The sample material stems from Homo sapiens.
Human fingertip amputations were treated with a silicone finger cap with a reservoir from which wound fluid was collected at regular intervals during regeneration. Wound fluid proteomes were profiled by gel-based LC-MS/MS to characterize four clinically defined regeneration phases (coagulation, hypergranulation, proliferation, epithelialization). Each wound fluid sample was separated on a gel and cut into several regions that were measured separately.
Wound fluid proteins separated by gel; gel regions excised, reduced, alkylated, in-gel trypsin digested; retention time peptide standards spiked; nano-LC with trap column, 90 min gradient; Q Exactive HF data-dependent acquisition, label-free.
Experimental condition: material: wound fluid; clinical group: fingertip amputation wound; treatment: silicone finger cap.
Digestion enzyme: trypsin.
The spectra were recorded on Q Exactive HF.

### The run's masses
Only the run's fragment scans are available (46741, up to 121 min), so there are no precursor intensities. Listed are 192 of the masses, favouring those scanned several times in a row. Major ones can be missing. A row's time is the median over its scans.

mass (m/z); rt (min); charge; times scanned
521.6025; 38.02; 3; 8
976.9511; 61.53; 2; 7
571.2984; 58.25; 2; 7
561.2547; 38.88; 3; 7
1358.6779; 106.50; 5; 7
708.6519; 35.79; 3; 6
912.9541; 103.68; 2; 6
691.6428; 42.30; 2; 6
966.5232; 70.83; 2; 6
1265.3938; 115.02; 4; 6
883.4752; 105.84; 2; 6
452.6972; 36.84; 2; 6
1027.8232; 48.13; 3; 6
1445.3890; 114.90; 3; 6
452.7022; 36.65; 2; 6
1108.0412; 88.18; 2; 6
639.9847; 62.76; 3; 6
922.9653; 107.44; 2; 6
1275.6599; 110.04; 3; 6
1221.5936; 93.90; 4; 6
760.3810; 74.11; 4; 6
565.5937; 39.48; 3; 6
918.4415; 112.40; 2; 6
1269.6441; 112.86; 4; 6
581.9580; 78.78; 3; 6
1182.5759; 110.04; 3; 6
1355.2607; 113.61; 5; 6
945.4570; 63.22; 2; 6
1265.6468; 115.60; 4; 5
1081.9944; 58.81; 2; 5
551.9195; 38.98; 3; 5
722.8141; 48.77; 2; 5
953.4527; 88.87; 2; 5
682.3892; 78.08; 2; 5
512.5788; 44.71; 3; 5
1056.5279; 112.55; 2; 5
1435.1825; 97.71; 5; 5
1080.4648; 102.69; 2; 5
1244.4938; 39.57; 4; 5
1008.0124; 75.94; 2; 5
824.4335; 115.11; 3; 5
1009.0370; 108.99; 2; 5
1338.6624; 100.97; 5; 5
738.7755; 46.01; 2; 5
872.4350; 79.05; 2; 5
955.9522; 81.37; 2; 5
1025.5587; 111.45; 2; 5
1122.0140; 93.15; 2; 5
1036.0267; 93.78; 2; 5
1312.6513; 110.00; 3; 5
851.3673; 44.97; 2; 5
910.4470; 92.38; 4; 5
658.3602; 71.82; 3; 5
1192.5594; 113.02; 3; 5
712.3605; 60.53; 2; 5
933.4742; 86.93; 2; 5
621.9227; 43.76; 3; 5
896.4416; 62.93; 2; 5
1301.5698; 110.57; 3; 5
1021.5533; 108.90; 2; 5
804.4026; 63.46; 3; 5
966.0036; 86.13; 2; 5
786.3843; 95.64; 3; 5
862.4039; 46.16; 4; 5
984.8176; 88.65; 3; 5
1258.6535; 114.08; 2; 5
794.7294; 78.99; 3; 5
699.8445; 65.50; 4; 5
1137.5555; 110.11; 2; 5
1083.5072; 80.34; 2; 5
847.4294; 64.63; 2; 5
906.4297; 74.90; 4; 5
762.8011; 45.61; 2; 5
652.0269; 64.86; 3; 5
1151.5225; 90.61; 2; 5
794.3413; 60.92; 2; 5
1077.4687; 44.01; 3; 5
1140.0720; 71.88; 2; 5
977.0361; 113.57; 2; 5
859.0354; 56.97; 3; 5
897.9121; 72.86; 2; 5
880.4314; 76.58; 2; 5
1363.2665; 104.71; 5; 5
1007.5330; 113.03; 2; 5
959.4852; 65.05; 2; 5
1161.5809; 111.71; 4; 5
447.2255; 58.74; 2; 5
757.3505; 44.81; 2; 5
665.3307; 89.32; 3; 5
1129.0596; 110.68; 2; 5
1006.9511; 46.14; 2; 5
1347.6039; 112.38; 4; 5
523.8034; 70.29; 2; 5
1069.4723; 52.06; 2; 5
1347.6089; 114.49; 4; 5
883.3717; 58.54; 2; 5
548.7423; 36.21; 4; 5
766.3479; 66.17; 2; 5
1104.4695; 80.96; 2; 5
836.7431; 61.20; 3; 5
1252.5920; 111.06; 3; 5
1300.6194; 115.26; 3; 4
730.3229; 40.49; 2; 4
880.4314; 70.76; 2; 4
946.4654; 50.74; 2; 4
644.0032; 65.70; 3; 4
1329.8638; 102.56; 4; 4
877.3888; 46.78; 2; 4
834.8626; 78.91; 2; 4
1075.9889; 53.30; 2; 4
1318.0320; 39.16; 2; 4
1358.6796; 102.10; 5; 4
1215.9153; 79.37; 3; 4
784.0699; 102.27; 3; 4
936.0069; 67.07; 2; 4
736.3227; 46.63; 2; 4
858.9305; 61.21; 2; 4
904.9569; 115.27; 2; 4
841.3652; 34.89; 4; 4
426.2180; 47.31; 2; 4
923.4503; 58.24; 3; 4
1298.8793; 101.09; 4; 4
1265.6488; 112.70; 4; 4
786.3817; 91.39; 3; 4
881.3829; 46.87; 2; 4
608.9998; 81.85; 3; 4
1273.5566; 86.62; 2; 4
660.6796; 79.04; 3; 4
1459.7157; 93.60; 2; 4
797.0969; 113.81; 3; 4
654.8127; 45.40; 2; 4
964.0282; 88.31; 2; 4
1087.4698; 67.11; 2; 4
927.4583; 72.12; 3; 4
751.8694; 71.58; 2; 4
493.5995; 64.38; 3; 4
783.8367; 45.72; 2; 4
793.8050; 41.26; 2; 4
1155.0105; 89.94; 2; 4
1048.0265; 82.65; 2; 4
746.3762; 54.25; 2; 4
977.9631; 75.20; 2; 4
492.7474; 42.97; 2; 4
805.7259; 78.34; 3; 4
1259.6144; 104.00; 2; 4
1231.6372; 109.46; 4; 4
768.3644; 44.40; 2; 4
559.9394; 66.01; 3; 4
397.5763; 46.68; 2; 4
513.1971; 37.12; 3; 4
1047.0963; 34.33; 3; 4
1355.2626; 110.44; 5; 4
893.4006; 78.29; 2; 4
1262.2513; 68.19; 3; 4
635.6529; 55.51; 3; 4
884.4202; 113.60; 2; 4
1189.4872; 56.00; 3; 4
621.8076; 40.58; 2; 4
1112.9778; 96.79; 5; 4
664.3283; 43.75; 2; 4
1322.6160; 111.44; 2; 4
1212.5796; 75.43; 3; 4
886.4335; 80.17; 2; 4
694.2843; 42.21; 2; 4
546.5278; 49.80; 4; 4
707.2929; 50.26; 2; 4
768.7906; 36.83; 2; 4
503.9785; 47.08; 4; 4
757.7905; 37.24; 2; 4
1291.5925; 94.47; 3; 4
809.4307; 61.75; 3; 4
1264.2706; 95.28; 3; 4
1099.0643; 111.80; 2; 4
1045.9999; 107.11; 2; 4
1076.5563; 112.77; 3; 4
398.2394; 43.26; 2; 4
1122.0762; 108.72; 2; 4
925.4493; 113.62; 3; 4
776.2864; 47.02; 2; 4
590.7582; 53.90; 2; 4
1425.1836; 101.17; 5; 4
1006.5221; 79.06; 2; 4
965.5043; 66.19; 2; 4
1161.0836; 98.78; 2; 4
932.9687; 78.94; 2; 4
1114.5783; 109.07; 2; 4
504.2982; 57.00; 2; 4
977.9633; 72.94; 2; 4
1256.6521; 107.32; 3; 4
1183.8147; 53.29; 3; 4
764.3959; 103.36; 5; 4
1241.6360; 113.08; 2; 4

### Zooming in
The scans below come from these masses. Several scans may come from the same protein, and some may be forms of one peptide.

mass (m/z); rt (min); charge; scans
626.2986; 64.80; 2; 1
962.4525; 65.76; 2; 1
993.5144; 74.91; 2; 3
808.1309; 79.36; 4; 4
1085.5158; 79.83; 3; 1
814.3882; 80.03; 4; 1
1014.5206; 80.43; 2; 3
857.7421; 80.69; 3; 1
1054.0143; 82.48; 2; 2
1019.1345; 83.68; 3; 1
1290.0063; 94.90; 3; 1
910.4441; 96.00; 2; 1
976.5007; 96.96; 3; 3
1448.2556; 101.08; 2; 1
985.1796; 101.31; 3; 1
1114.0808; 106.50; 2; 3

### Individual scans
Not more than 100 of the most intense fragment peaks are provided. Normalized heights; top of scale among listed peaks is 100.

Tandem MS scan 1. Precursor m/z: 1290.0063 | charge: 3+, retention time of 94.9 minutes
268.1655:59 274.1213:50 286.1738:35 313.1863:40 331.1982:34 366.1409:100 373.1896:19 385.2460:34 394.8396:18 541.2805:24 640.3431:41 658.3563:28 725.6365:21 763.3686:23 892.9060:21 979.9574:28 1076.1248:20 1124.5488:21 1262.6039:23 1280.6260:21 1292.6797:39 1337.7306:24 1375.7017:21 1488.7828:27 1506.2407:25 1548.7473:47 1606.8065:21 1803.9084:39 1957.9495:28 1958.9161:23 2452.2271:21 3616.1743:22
What each peak is:
m/z 331.1982: y3 +PSK
m/z 763.3686: y7
m/z 1488.7828: y15
m/z 1292.6797: y26++
m/z 286.1738: b3 +ATL
m/z 385.2460: b4 +V
m/z 658.3563: b6 +C[Carbamidomethyl]L
m/z 313.1863: y3-H2O
m/z 373.1896: y7-H2O++
m/z 268.1655: b3-H2O
m/z 640.3431: b6-H2O
Likeliest peptide: ATLVC[Carbamidomethyl]LISDFYPGAVTVAWKADSSPVKAGVETTTPSK isolated at M+1 (0.60)

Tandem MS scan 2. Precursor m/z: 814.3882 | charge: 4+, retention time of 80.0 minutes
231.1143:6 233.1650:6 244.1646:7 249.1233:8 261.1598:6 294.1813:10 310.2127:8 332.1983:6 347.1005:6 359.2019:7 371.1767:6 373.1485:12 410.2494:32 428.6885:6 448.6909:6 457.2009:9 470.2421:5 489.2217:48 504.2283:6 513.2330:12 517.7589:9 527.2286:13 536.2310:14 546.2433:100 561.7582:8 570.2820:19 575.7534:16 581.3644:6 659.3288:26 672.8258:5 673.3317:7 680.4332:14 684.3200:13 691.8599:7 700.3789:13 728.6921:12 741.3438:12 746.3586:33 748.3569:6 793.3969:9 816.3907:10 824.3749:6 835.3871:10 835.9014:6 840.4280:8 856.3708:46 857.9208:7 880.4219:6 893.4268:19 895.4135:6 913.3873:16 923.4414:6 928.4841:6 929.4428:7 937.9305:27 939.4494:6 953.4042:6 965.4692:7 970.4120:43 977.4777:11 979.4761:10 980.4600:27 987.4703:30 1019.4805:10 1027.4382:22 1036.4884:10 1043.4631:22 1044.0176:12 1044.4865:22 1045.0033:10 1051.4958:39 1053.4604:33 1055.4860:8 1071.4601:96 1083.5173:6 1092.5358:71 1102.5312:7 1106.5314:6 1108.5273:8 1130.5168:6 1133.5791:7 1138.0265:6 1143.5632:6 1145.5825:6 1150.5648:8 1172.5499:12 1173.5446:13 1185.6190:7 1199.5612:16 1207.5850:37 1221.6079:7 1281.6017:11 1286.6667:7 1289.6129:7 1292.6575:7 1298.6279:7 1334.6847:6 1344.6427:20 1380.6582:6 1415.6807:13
What each peak is:
m/z 489.2217: y4
m/z 546.2433: y5 +G
m/z 659.3288: y6 +L
m/z 746.3586: y7 +S
m/z 893.4268: y8 +F
m/z 980.4600: y9 +S
m/z 1051.4958: y10 +A
m/z 1150.5648: y11 +V
m/z 1207.5850: y12 +G
m/z 1344.6427: y13 +H
m/z 672.8258: y13++
m/z 1415.6807: y14 +A
m/z 793.3969: y16++ +GL
m/z 857.9208: y17++ +E
m/z 937.9305: y18++ +C[Carbamidomethyl]
m/z 987.4703: y19++ +V
m/z 1044.0176: y20++ +L
m/z 1092.5358: y21++ +P
m/z 728.6921: y21+++
m/z 410.2494: b4
m/z 570.2820: b5 +C[Carbamidomethyl]
m/z 684.3200: b6 +N
m/z 741.3438: b7 +G
m/z 371.1767: b7++
m/z 856.3708: b8 +D
m/z 428.6885: b8++
m/z 913.3873: b9 +G
m/z 457.2009: b9++
m/z 970.4120: b10 +G
m/z 1071.4601: b11 +T
m/z 536.2310: b11++
m/z 1281.6017: b13 +PL
m/z 1380.6582: b14 +V
m/z 1138.0265: b23++
m/z 448.6909: b9-NH3++
m/z 527.2286: b11-H2O++
m/z 575.7534: b12-H2O++
m/z 1172.5499: b24-H2O++
m/z 1043.4631: a11
m/z 310.2127: internal-PLV
m/z 347.1005: internal-C[Carbamidomethyl]EG
m/z 470.2421: internal-PLVC[Carbamidomethyl]
m/z 673.3317: y13++ iso1
Likeliest peptide: [Delta:H(2)C(2)]-RGGIC[Carbamidomethyl]NGDGGTPLVC[Carbamidomethyl]EGLAHGVASFSLGPC[Carbamidomethyl]GR (0.60)

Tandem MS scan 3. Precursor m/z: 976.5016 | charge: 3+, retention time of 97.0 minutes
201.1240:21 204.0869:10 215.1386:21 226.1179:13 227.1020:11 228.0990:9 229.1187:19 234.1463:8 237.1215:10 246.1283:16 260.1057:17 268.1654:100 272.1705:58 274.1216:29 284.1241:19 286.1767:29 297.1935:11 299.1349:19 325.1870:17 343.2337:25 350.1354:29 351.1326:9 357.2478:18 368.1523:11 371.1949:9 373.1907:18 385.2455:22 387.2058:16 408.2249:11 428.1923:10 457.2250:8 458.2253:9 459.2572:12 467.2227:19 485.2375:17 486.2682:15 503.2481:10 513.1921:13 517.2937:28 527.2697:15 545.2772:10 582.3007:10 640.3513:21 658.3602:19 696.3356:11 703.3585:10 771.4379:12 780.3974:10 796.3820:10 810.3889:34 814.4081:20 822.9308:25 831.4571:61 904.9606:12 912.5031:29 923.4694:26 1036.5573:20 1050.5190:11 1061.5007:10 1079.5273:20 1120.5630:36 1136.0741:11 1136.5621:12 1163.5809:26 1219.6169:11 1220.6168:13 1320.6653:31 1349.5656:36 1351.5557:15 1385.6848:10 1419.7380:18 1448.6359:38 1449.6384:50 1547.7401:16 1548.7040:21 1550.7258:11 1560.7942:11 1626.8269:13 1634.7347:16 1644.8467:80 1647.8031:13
What each peak is:
m/z 343.2337: y3 +PVK
m/z 517.2937: y5 +SS
m/z 703.3585: y7 +AD
m/z 831.4571: y8 +K
m/z 1219.6169: y11 +VAW[Dioxidation]
m/z 1320.6653: y12 +T
m/z 1419.7380: y13 +V
m/z 1644.8467: y16 +PGA
m/z 822.9308: y16++
m/z 286.1767: b3 +ATL
m/z 385.2455: b4 +V
m/z 545.2772: b5 +C[Carbamidomethyl]
m/z 658.3602: b6 +L
m/z 771.4379: b7 +I
m/z 1120.5630: b10 +SDF
m/z 1626.8269: y16-H2O
m/z 814.4081: y16-NH3++
m/z 268.1654: b3-H2O
m/z 527.2697: b5-H2O
m/z 640.3513: b6-H2O
m/z 357.2478: a4
m/z 226.1179: internal-PGA
m/z 325.1870: internal-PGAV
m/z 350.1354: internal-SDF
m/z 373.1907: internal-LVC[Carbamidomethyl]
m/z 387.2058: internal-C[Carbamidomethyl]LI
m/z 486.2682: internal-LVC[Carbamidomethyl]L
m/z 513.1921: internal-SDFY
m/z 1220.6168: y11 iso1
Likeliest peptide: ATLVC[Carbamidomethyl]LISDFYPGAVTVAW[Dioxidation]KADSSPVK (0.90)

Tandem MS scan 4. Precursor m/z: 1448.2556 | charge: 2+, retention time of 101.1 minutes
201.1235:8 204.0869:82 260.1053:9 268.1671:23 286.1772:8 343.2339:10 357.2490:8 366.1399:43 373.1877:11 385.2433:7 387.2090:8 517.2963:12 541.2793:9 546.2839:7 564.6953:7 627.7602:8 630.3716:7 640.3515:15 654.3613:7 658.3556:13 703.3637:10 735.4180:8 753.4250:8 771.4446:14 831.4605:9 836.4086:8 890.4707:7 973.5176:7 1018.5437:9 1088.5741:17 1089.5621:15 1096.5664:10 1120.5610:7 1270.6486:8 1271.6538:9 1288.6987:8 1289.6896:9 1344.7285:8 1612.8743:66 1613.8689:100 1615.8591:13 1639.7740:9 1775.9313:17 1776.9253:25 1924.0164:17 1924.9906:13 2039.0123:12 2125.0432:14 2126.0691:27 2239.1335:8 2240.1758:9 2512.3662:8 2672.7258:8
Against scan 3, this peptide measures about 31.99 Da lighter. Recurring here: that scan's b4, b6, b7, b10, y3, y5, y7 and y8. Moved by the same mass: that scan's y12 to 1288.6987, y16 to 1612.8743.
What each peak is:
m/z 343.2339: y3 +PVK
m/z 517.2963: y5 +SS
m/z 703.3637: y7 +AD
m/z 831.4605: y8 +K
m/z 1088.5741: y10 +AW
m/z 1288.6987: y12 +TV
m/z 1612.8743: y16
m/z 1775.9313: y17 +Y
m/z 2125.0432: y20 +SDF
m/z 286.1772: b3 +ATL
m/z 385.2433: b4 +V
m/z 658.3556: b6 +C[Carbamidomethyl]L
m/z 771.4446: b7 +I
m/z 973.5176: b9 +SD
m/z 1120.5610: b10 +F
m/z 1271.6538: y12-NH3
m/z 268.1671: b3-H2O
m/z 640.3515: b6-H2O
m/z 753.4250: b7-H2O
m/z 357.2490: a4
m/z 373.1877: internal-LVC[Carbamidomethyl]
m/z 387.2090: internal-C[Carbamidomethyl]LI
m/z 1613.8689: y16 iso1
m/z 1776.9253: y17 iso1
Likeliest peptide: ATLVC[Carbamidomethyl]LISDFYPGAVTVAWKADSSPVK (0.99)

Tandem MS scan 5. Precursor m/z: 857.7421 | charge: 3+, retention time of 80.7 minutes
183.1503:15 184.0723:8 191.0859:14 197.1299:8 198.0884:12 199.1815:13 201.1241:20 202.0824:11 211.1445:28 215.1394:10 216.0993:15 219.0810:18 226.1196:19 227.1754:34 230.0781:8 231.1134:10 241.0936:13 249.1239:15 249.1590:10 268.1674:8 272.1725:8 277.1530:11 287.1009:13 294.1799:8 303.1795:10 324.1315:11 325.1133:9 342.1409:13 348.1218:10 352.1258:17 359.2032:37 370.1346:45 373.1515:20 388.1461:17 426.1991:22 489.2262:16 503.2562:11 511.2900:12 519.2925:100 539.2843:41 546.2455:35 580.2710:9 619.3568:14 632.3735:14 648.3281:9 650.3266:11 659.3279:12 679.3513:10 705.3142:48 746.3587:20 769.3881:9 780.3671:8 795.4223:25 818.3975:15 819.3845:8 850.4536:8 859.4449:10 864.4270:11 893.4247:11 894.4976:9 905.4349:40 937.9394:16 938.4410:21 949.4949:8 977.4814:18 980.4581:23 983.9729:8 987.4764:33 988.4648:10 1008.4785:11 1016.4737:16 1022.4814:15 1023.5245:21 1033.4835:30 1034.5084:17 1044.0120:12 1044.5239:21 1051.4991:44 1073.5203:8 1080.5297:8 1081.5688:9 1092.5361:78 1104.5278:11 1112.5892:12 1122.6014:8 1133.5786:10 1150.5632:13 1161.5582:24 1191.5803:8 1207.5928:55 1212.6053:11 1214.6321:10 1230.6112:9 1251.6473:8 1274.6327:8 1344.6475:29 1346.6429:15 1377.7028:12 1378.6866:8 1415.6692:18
What each peak is:
m/z 489.2262: y4
m/z 546.2455: y5 +G
m/z 659.3279: y6 +L
m/z 746.3587: y7 +S
m/z 893.4247: y8 +F
m/z 980.4581: y9 +S
m/z 1051.4991: y10 +A
m/z 1150.5632: y11 +V
m/z 1207.5928: y12 +G
m/z 1344.6475: y13 +H
m/z 1415.6692: y14 +A
m/z 937.9394: y18++
m/z 987.4764: y19++ +V
m/z 1044.0120: y20++ +L
m/z 1092.5361: y21++ +P
m/z 230.0781: b3 +GDG
m/z 287.1009: b4 +G
m/z 388.1461: b5 +T
m/z 1033.4835: y10-H2O
m/z 1191.5803: y24-NH3++
m/z 370.1346: b5-H2O
m/z 580.2710: b7-H2O
m/z 679.3513: b8-H2O
m/z 1161.5582: b24-H2O++
m/z 202.0824: a3
m/z 198.0884: internal-GGT-H2O
m/z 216.0993: internal-GGT
m/z 268.1674: internal-LGP
m/z 938.4410: y18++ iso1
Likeliest peptide: GDGGTPLVC[Carbamidomethyl]EGLAHGVASFSLGPC[Carbamidomethyl]GR (0.99)

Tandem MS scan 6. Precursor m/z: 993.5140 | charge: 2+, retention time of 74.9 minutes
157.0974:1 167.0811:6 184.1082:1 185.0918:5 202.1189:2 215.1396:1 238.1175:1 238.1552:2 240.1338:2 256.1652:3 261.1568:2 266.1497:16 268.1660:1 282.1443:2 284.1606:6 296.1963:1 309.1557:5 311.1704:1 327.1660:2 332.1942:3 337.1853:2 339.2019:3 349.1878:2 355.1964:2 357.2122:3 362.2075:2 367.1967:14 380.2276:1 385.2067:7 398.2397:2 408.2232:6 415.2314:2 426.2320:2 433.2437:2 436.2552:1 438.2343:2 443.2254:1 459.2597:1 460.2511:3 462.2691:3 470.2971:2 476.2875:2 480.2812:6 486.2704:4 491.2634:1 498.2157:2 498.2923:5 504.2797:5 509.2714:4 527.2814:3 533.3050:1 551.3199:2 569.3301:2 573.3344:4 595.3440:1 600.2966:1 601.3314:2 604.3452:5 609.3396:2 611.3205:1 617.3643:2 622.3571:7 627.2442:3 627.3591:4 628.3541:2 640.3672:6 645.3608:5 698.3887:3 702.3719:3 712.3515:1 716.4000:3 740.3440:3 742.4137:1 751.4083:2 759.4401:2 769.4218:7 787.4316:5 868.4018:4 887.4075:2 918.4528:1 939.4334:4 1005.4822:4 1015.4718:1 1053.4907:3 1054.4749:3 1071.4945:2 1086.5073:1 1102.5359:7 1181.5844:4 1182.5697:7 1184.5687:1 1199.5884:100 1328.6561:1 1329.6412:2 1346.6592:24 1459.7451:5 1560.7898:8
What each peak is:
m/z 261.1568: y2 +NK
m/z 332.1942: y3 +A
m/z 460.2511: y4 +Q
m/z 573.3344: y5 +L
m/z 702.3719: y6 +E
m/z 918.4528: y8 +SE
m/z 1005.4822: y9 +S
m/z 1102.5359: y10 +P
m/z 1199.5884: y11 +P
m/z 600.2966: y11++
m/z 1346.6592: y12 +F
m/z 1459.7451: y13 +L
m/z 1560.7898: y14 +T
m/z 240.1338: b3 +AAP
m/z 327.1660: b4 +S
m/z 426.2320: b5 +V
m/z 527.2814: b6 +T
m/z 640.3672: b7 +L
m/z 787.4316: b8 +F
m/z 443.2254: y4-NH3
m/z 1181.5844: y11-H2O
m/z 1182.5697: y11-NH3
m/z 1328.6561: y12-H2O
m/z 1329.6412: y12-NH3
m/z 309.1557: b4-H2O
m/z 408.2232: b5-H2O
m/z 509.2714: b6-H2O
m/z 622.3571: b7-H2O
m/z 769.4218: b8-H2O
m/z 398.2397: a5
m/z 759.4401: a8
m/z 157.0974: internal-PS-CO
m/z 167.0811: internal-PS-H2O
m/z 185.0918: internal-PS
m/z 215.1396: internal-TL
m/z 266.1497: internal-PSV-H2O
m/z 282.1443: internal-PPS
m/z 284.1606: internal-PSV
m/z 355.1964: internal-APSV
m/z 362.2075: internal-TLF
m/z 385.2067: internal-PSVT
m/z 459.2597: internal-TLFP
m/z 498.2157: internal-PPSSE
m/z 498.2923: internal-PSVTL
m/z 645.3608: internal-PSVTLF
Likeliest peptide: AAPSVTLFPPSSEELQANK (0.99)

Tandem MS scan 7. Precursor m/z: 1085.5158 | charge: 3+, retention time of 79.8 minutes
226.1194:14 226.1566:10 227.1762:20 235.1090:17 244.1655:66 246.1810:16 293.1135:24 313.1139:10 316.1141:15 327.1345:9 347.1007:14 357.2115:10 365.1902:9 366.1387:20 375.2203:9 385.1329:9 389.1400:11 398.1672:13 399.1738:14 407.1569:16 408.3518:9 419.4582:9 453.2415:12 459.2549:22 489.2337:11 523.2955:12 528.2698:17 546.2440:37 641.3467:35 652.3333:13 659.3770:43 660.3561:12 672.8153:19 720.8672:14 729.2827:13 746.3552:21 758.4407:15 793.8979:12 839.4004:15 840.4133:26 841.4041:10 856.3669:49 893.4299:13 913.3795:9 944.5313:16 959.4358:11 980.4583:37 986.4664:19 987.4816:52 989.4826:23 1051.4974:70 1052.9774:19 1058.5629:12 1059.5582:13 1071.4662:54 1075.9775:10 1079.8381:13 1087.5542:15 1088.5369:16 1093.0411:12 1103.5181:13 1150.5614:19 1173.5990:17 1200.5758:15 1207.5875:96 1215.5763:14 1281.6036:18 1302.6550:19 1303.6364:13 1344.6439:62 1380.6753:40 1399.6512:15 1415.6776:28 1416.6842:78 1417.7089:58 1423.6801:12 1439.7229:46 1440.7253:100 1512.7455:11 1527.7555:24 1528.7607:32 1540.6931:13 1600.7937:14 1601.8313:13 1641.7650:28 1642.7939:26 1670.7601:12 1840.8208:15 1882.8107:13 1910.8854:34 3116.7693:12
What each peak is: -
Likeliest peptide: not identified

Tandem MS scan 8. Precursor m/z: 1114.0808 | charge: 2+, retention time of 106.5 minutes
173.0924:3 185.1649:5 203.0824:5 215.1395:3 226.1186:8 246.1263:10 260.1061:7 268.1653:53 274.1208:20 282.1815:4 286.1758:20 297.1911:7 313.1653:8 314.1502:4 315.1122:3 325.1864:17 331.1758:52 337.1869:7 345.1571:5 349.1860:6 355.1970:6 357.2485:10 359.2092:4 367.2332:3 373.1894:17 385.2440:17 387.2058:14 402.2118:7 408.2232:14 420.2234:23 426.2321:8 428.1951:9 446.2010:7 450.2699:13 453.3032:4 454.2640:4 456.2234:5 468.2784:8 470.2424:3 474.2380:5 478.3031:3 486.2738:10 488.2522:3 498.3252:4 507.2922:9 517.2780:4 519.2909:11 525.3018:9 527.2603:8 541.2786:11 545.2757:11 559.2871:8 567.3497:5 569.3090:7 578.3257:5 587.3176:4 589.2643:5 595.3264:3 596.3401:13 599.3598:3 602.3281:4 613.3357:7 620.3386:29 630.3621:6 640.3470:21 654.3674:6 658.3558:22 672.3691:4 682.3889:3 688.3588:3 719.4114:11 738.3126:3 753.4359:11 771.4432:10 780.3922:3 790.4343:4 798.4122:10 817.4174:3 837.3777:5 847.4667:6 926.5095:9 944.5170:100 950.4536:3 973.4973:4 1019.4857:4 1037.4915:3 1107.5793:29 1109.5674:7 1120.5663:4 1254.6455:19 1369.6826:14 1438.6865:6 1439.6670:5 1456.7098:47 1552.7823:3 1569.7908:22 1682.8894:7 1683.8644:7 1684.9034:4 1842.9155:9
Compared with scan 4, this peptide measures about 668.35 Da lighter. The peaks in common include scan 4's b3, b4, b6, b7, b9 and b10. Shifted by that mass: that scan's y10 to 420.2234 (y3 here), y12 to 620.3386 (y5 here), y16 to 944.5170 (y9 here), y17 to 1107.5793 (y10 here), y20 to 1456.7098 (y13 here).
What each peak is:
m/z 349.1860: y2 +W[Oxidation]K
m/z 420.2234: y3 +A
m/z 519.2909: y4 +V
m/z 620.3386: y5 +T
m/z 719.4114: y6 +V
m/z 847.4667: y8 +GA
m/z 944.5170: y9 +P
m/z 1107.5793: y10 +Y
m/z 1254.6455: y11 +F
m/z 1369.6826: y12 +D
m/z 1456.7098: y13 +S
m/z 1569.7908: y14 +I
m/z 1682.8894: y15 +L
m/z 1842.9155: y16 +C[Carbamidomethyl]
m/z 173.0924: b2 +AT
m/z 286.1758: b3 +L
m/z 385.2440: b4 +V
m/z 545.2757: b5 +C[Carbamidomethyl]
m/z 658.3558: b6 +L
m/z 771.4432: b7 +I
m/z 973.4973: b9 +SD
m/z 1120.5663: b10 +F
m/z 331.1758: y2-H2O
m/z 402.2118: y3-H2O
m/z 602.3281: y5-H2O
m/z 926.5095: y9-H2O
m/z 1438.6865: y13-H2O
m/z 1439.6670: y13-NH3
m/z 1552.7823: y14-NH3
m/z 268.1653: b3-H2O
m/z 367.2332: b4-H2O
m/z 527.2603: b5-H2O
m/z 640.3470: b6-H2O
m/z 753.4359: b7-H2O
m/z 357.2485: a4
m/z 517.2780: a5
m/z 630.3621: a6
m/z 215.1395: internal-TL
m/z 226.1186: internal-PGA
m/z 246.1263: internal-C[Carbamidomethyl]L-CO
m/z 260.1061: internal-VC[Carbamidomethyl]
m/z 274.1208: internal-C[Carbamidomethyl]L
m/z 325.1864: internal-PGAV
m/z 373.1894: internal-LVC[Carbamidomethyl]
m/z 387.2058: internal-C[Carbamidomethyl]LI
m/z 426.2321: internal-PGAVT
m/z 474.2380: internal-TLVC[Carbamidomethyl]
m/z 486.2738: internal-LVC[Carbamidomethyl]L
m/z 525.3018: internal-PGAVTV
Likeliest peptide: ATLVC[Carbamidomethyl]LISDFYPGAVTVAW[Oxidation]K (0.75)

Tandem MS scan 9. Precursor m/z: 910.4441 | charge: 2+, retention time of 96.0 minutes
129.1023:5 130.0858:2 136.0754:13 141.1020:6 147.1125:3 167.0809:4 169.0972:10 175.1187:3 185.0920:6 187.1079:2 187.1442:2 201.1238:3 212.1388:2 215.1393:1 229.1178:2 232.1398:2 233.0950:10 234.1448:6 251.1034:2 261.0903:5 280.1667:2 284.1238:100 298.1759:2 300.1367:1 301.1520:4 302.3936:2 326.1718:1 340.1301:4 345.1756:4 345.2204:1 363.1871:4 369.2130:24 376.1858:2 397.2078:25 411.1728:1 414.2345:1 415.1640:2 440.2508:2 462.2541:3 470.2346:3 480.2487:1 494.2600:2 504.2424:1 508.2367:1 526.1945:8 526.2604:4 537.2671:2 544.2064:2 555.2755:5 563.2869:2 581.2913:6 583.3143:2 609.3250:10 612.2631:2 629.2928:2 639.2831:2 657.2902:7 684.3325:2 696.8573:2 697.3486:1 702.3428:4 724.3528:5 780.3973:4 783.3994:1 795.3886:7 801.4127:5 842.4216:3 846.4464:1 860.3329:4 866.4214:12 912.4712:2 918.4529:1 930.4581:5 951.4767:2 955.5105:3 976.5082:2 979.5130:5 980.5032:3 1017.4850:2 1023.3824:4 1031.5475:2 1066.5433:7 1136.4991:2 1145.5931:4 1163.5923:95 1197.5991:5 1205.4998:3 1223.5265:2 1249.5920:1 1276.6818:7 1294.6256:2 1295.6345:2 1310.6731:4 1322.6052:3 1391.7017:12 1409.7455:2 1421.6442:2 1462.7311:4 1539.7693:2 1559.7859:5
What each peak is: -
Likeliest peptide: no reliable match

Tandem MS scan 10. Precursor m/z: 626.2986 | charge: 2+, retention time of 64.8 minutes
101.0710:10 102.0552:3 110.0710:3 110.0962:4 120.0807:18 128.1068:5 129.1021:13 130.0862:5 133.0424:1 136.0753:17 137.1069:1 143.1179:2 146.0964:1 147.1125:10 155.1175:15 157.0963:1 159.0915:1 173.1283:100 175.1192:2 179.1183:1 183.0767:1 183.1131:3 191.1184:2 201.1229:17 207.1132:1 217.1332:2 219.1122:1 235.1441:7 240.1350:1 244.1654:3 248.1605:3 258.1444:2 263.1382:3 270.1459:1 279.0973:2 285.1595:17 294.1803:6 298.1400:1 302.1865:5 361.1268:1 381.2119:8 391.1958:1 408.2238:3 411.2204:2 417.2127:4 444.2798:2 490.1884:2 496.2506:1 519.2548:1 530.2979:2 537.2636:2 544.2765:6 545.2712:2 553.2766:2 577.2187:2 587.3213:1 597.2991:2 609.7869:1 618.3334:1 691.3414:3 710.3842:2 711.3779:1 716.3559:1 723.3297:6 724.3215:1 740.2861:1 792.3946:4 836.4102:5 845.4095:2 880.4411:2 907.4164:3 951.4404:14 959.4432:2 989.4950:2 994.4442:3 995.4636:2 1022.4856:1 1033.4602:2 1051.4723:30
What each peak is:
m/z 147.1125: y1 +K
m/z 294.1803: y2 +F
m/z 381.2119: y3 +S
m/z 544.2765: y4 +Y
m/z 691.3414: y5 +F
m/z 792.3946: y6 +T
m/z 907.4164: y7 +D
m/z 994.4442: y8 +S
m/z 1051.4723: y9 +G
m/z 201.1229: b2 +TV
m/z 258.1444: b3 +G
m/z 129.1021: y1-H2O
m/z 130.0862: y1-NH3
m/z 1033.4602: y9-H2O
m/z 183.1131: b2-H2O
m/z 240.1350: b3-H2O
m/z 173.1283: a2
m/z 157.0963: internal-VG
m/z 120.0807: immonium F
m/z 136.0753: immonium Y
Likeliest peptide: TVGSDTFYSFK (0.99)

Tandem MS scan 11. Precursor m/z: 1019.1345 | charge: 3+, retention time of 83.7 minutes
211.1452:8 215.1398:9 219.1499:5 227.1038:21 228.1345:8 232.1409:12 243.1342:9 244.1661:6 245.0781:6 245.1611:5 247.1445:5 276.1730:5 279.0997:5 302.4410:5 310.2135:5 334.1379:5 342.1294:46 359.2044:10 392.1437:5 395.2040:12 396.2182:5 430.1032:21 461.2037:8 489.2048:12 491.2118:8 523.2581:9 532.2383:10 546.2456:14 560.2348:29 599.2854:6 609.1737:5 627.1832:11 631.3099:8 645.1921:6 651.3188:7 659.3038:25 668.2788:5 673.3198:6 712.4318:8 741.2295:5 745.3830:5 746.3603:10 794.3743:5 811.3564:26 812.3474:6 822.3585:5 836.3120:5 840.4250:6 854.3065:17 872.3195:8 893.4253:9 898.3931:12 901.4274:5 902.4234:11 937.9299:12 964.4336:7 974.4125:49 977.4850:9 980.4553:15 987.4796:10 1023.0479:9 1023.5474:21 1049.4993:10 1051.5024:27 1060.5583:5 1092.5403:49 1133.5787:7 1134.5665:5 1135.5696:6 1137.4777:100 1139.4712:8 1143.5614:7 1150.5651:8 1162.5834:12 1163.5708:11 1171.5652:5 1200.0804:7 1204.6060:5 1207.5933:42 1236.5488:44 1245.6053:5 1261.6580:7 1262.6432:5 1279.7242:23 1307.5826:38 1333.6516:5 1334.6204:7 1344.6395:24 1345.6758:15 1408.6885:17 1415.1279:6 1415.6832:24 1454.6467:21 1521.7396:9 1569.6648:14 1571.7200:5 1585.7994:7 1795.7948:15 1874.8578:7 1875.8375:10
Compared with scan 5, this peptide measures about 484.18 Da heavier. Shared peaks include that scan's y10, y11, y12, y13, y14, y18++, y19++ and y21++. Moved by the same mass: that scan's b5 to 872.3195 (b10 here).
What each peak is:
m/z 232.1409: y2 +GR
m/z 546.2456: y5 +GPC[Carbamidomethyl]
m/z 746.3603: y7 +SL
m/z 893.4253: y8 +F
m/z 980.4553: y9 +S
m/z 1051.5024: y10 +A
m/z 1150.5651: y11 +V
m/z 1207.5933: y12 +G
m/z 1344.6395: y13 +H
m/z 1415.6832: y14 +A
m/z 1585.7994: y16 +GL
m/z 1874.8578: y18 +C[Carbamidomethyl]E
m/z 937.9299: y18++
m/z 987.4796: y19++ +V
m/z 1092.5403: y21++ +PL
m/z 1171.5652: y23++ +GT
m/z 1200.0804: y24++ +G
m/z 1334.6204: y27++ +N[Ammonia-loss]GD
m/z 228.1345: b3 +GGI
m/z 872.3195: b10
m/z 1134.5665: y22-NH3++
m/z 1162.5834: y23-H2O++
m/z 854.3065: b10-H2O
m/z 310.2135: internal-PLV
m/z 430.1032: internal-C[Carbamidomethyl]N[Ammonia-loss]GD
m/z 599.2854: internal-PLVC[Carbamidomethyl]E
Likeliest peptide: GGIC[Carbamidomethyl]N[Ammonia-loss]GDGGTPLVC[Carbamidomethyl]EGLAHGVASFSLGPC[Carbamidomethyl]GR (0.70)

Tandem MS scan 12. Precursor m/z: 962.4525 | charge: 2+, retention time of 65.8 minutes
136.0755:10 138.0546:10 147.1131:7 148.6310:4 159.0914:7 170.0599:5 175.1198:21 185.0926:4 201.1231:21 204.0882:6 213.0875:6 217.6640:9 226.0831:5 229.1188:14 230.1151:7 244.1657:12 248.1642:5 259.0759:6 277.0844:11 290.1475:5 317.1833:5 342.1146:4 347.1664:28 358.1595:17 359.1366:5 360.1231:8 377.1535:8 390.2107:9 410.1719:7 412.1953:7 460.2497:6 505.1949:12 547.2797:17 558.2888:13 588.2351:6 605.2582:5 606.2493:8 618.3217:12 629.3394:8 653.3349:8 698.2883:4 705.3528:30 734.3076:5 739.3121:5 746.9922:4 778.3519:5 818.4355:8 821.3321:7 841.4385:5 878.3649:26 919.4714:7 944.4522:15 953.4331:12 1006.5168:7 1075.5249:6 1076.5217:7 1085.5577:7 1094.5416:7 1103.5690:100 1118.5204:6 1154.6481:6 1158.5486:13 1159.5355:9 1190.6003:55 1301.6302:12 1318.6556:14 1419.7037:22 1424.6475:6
What each peak is:
m/z 175.1198: y1 +R
m/z 290.1475: y2 +D
m/z 347.1664: y3 +G
m/z 460.2497: y4 +L
m/z 547.2797: y5 +S
m/z 618.3217: y6 +A
m/z 705.3528: y7 +S
m/z 818.4355: y8 +L
m/z 1190.6003: y12
m/z 1318.6556: y13 +Q
m/z 1419.7037: y14 +T
m/z 229.1188: b2 +DI
m/z 358.1595: b3 +Q[Deamidated]
m/z 505.1949: b4 +M[Oxidation]
m/z 606.2493: b5 +T
m/z 734.3076: b6 +Q
m/z 1301.6302: y13-NH3
m/z 588.2351: b5-H2O
m/z 201.1231: a2
m/z 953.4331: precursor-H2O++
m/z 185.0926: internal-PS
m/z 230.1151: internal-TQ
m/z 277.0844: internal-Q[Deamidated]M[Oxidation]
Likeliest peptide: DIQ[Deamidated]M[Oxidation]TQTPSSLSASLGDR (0.98)

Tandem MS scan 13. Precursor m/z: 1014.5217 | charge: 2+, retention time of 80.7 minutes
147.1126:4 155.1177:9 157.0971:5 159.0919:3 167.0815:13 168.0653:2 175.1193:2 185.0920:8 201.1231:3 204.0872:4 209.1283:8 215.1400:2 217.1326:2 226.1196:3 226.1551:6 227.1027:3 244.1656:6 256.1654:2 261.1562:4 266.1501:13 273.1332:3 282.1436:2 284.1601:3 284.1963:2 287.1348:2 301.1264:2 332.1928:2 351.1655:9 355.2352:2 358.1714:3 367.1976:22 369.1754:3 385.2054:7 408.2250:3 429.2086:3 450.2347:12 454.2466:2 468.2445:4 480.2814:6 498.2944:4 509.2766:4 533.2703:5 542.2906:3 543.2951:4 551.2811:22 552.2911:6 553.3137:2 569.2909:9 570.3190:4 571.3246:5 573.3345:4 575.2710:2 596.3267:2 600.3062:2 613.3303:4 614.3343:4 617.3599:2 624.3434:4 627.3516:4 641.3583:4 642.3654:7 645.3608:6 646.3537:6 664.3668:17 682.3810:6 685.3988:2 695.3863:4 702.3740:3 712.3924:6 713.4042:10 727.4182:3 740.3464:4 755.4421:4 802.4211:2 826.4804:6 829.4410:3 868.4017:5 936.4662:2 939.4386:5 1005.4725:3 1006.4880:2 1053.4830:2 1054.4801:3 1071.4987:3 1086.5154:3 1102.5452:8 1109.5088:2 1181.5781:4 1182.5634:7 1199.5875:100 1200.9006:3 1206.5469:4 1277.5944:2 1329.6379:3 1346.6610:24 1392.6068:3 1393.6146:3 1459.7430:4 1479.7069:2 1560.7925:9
Compared with scan 6, this peptide measures about 42.02 Da heavier. Recurring here: that scan's y6, y9, y10, y11, y11++, y12, y13 and y14. Shifted by that mass: scan 6's b3 to 282.1436, b4 to 369.1754, b5 to 468.2445, b6 to 569.2909, b7 to 682.3810.
What each peak is:
m/z 147.1126: y1 +K
m/z 261.1562: y2 +N
m/z 332.1928: y3 +A
m/z 573.3345: y5 +LQ
m/z 702.3740: y6 +E
m/z 1005.4725: y9 +SSE
m/z 1102.5452: y10 +P
m/z 1199.5875: y11 +P
m/z 600.3062: y11++
m/z 1346.6610: y12 +F
m/z 1459.7430: y13 +L
m/z 1560.7925: y14 +T
m/z 185.0920: b2 +[Acetyl]-AA
m/z 282.1436: b3 +P
m/z 369.1754: b4 +S
m/z 468.2445: b5 +V
m/z 569.2909: b6 +T
m/z 682.3810: b7 +L
m/z 829.4410: b8 +F
m/z 1181.5781: y11-H2O
m/z 1182.5634: y11-NH3
m/z 1329.6379: y12-NH3
m/z 167.0815: b2-H2O
m/z 351.1655: b4-H2O
m/z 450.2347: b5-H2O
m/z 551.2811: b6-H2O
m/z 664.3668: b7-H2O
m/z 157.0971: a2
m/z 201.1231: internal-VT
m/z 215.1400: internal-TL
m/z 266.1501: internal-PSV-H2O
m/z 284.1601: internal-PSV
m/z 385.2054: internal-PSVT
m/z 498.2944: internal-PSVTL
m/z 645.3608: internal-PSVTLF
Likeliest peptide: [Acetyl]-AAPSVTLFPPSSEELQANK (0.90)

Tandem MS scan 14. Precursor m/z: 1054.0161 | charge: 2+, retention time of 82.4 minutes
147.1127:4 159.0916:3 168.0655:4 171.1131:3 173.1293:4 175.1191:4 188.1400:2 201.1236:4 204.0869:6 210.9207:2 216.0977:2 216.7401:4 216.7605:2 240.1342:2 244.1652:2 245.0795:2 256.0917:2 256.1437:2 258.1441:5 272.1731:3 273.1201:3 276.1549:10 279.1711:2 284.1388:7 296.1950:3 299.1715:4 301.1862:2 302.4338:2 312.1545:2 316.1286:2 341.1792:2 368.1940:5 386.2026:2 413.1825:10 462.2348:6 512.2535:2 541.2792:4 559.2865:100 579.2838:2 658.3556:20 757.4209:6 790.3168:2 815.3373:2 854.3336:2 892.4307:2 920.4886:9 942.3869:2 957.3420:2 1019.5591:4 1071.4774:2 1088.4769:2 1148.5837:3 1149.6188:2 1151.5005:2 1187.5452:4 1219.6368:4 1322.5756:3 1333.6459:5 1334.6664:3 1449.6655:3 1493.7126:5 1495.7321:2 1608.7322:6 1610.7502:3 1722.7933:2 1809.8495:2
What each peak is:
m/z 147.1127: y1 +K
m/z 276.1549: y2 +E
m/z 462.2348: y3 +W
m/z 559.2865: y4 +P
m/z 658.3556: y5 +V
m/z 757.4209: y6 +V
m/z 920.4886: y7 +Y
m/z 1019.5591: y8 +V
m/z 1219.6368: y10 +AE
m/z 1493.7126: y12 +C[Carbamidomethyl]N
m/z 1608.7322: y13 +D
m/z 171.1131: b2 +LG
m/z 299.1715: b3 +Q
m/z 386.2026: b4 +S
m/z 1088.4769: b10
m/z 1187.5452: b11 +V
m/z 1449.6655: b13 +YV
m/z 258.1441: y2-H2O
m/z 541.2792: y4-H2O
m/z 368.1940: b4-H2O
m/z 173.1293: internal-SL-CO
m/z 201.1236: internal-SL
m/z 216.0977: internal-QS
m/z 256.1437: internal-PW-CO
m/z 273.1201: internal-GQS
m/z 284.1388: internal-PW
m/z 296.1950: internal-VVP
m/z 316.1286: internal-WE
m/z 413.1825: internal-PWE
m/z 512.2535: internal-VPWE
m/z 159.0916: immonium W
Likeliest peptide: LGQSLDC[Carbamidomethyl]NAEVYVVPWEK (0.99)

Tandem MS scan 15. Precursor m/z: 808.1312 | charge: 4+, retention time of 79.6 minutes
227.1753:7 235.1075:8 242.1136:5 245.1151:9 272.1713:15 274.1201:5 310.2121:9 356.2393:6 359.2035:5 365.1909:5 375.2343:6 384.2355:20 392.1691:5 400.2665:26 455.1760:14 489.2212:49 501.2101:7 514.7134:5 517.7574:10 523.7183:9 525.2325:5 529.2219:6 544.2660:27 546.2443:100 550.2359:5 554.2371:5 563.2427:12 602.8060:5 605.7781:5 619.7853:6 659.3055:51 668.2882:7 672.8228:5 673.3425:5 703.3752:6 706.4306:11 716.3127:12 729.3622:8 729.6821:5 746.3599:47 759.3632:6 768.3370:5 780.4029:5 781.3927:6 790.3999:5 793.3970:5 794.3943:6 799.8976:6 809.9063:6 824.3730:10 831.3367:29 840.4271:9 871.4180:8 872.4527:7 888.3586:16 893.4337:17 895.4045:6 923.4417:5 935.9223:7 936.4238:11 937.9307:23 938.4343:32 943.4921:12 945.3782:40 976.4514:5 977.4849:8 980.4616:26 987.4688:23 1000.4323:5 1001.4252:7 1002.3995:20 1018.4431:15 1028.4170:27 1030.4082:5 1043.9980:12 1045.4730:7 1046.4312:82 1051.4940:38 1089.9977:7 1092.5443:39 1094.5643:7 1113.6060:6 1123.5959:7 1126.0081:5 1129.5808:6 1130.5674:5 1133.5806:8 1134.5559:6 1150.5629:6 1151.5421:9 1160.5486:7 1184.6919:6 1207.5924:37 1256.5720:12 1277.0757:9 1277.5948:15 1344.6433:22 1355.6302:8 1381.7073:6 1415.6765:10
Relative to scan 5, the neutral mass is about 658.29 Da heavier. Recurring here: scan 5's y11, y12, y13, y14, y18++, y19++, y20++ and y21++. Moved by the same mass: that scan's b3 to 888.3586 (b9 here), b4 to 945.3782 (b10 here), b5 to 1046.4312 (b11 here).
What each peak is:
m/z 392.1691: y3 +C[Carbamidomethyl]GR
m/z 489.2212: y4 +P
m/z 245.1151: y4++
m/z 546.2443: y5 +G
m/z 746.3599: y7 +SL
m/z 893.4337: y8 +F
m/z 980.4616: y9 +S
m/z 1051.4940: y10 +A
m/z 1150.5629: y11 +V
m/z 1207.5924: y12 +G
m/z 1344.6433: y13 +H
m/z 672.8228: y13++
m/z 1415.6765: y14 +A
m/z 793.3970: y16++ +GL
m/z 937.9307: y18++ +C[Carbamidomethyl]E
m/z 987.4688: y19++ +V
m/z 1043.9980: y20++ +L
m/z 1092.5443: y21++ +P
m/z 781.3927: y23+++ +GT
m/z 384.2355: b4
m/z 544.2660: b5 +C[Carbamidomethyl]
m/z 716.3127: b7 +N[Deamidated]G
m/z 831.3367: b8 +D
m/z 888.3586: b9 +G
m/z 945.3782: b10 +G
m/z 1046.4312: b11 +T
m/z 523.7183: b11++
m/z 1256.5720: b13 +PL
m/z 1355.6302: b14 +V
m/z 1089.9977: b22++
m/z 529.2219: y5-NH3
m/z 1134.5559: y22-NH3++
m/z 1028.4170: b11-H2O
m/z 514.7134: b11-H2O++
m/z 563.2427: b12-H2O++
m/z 619.7853: b13-H2O++
m/z 1277.0757: b26-H2O++
m/z 356.2393: a4
m/z 235.1075: internal-SF
m/z 274.1201: internal-IC[Carbamidomethyl]
m/z 310.2121: internal-PLV
m/z 365.1909: internal-AHGV
m/z 938.4343: y18++ iso1
Likeliest peptide: RGGIC[Carbamidomethyl]N[Deamidated]GDGGTPLVC[Carbamidomethyl]EGLAHGVASFSLGPC[Carbamidomethyl]GR (0.95)

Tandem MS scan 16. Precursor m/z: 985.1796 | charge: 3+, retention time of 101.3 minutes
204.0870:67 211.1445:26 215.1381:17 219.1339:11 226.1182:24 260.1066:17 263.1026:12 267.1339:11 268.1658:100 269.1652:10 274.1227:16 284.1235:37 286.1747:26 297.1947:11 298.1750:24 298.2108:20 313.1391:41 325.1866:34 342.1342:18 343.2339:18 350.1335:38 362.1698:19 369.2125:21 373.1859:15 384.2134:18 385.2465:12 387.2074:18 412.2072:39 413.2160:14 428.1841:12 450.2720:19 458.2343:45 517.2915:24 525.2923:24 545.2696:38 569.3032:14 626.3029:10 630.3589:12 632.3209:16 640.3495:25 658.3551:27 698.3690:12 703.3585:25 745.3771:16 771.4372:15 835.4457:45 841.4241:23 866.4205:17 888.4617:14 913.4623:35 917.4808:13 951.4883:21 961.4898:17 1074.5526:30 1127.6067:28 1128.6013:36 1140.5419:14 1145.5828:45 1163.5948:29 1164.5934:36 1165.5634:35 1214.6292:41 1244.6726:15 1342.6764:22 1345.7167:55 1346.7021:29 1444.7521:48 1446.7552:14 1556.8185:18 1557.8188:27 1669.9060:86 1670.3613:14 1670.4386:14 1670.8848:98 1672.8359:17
What each peak is:
m/z 343.2339: y3 +PVK
m/z 517.2915: y5 +SS
m/z 632.3209: y6 +D
m/z 703.3585: y7 +A
m/z 1346.7021: y12
m/z 1670.8848: y16
m/z 917.4808: y17++ +Y
m/z 961.4898: y26+++
m/z 286.1747: b3 +ATL
m/z 385.2465: b4 +V
m/z 545.2696: b5 +C[Carbamidomethyl]
m/z 658.3551: b6 +L
m/z 771.4372: b7 +I
m/z 1556.8185: y15-NH3
m/z 268.1658: b3-H2O
m/z 640.3495: b6-H2O
m/z 630.3589: a6
m/z 226.1182: internal-PGA
m/z 325.1866: internal-PGAV
m/z 350.1335: internal-SDF
m/z 373.1859: internal-LVC[Carbamidomethyl]
m/z 387.2074: internal-C[Carbamidomethyl]LI
m/z 458.2343: internal-TVAW
m/z 1557.8188: y15-NH3 iso1
Likeliest peptide: ATLVC[Carbamidomethyl]LISDFYPGAVTVAWK[Carboxymethyl]ADSSPVK (0.35)

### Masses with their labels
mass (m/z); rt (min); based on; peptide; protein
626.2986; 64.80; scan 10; TVGSDTFYSFK; KNG1
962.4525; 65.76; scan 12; DIQ[Deamidated]M[Oxidation]TQTPSSLSASLGDR; -
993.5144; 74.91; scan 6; AAPSVTLFPPSSEELQANK; IGLC2 (or a close relative)
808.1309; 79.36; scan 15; RGGIC[Carbamidomethyl]N[Deamidated]GDGGTPLVC[Carbamidomethyl]EGLAHGVASFSLGPC[Carbamidomethyl]GR; AZU1
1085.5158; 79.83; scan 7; not assigned; -
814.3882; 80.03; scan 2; [Delta:H(2)C(2)]-RGGIC[Carbamidomethyl]NGDGGTPLVC[Carbamidomethyl]EGLAHGVASFSLGPC[Carbamidomethyl]GR (uncertain); AZU1, if the peptide is right
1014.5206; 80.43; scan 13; [Acetyl]-AAPSVTLFPPSSEELQANK; IGLC2 (or a close relative)
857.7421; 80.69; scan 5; GDGGTPLVC[Carbamidomethyl]EGLAHGVASFSLGPC[Carbamidomethyl]GR; AZU1
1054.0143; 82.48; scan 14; LGQSLDC[Carbamidomethyl]NAEVYVVPWEK; KNG1
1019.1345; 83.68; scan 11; GGIC[Carbamidomethyl]N[Ammonia-loss]GDGGTPLVC[Carbamidomethyl]EGLAHGVASFSLGPC[Carbamidomethyl]GR (uncertain); AZU1, if the peptide is right
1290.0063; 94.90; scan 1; ATLVC[Carbamidomethyl]LISDFYPGAVTVAWKADSSPVKAGVETTTPSK isolated at M+1 (uncertain); IGLC2 (or a close relative), if the peptide is right
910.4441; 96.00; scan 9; not assigned; -
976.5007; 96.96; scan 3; ATLVC[Carbamidomethyl]LISDFYPGAVTVAW[Dioxidation]KADSSPVK; IGLC2 (or a close relative)
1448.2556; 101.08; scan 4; ATLVC[Carbamidomethyl]LISDFYPGAVTVAWKADSSPVK; IGLC2 (or a close relative)
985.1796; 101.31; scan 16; ATLVC[Carbamidomethyl]LISDFYPGAVTVAWK[Carboxymethyl]ADSSPVK (only a guess); IGLC2 (or a close relative), if the peptide is right
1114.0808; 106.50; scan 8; ATLVC[Carbamidomethyl]LISDFYPGAVTVAW[Oxidation]K (uncertain); IGLC2 (or a close relative), if the peptide is right

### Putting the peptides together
- Scans 3, 4, 6 and 13: 2 peptides of Immunoglobulin lambda constant 2 (IGLC2, P0DOY2). These scans cover residues 5-50 of its 106 residues. Each could also come from a close relative. Scans 1, 8 and 16 may belong here too.
- Scans 5 and 15: 2 peptides of Azurocidin (AZU1, P20160). These scans cover residues 193-224 of its 251 residues. Scans 2 and 11 may belong here too.
- Scans 10 and 14: 2 peptides of Kininogen-1 (KNG1, P01042). These scans cover residues 65-75 and 345-362 of its 644 residues.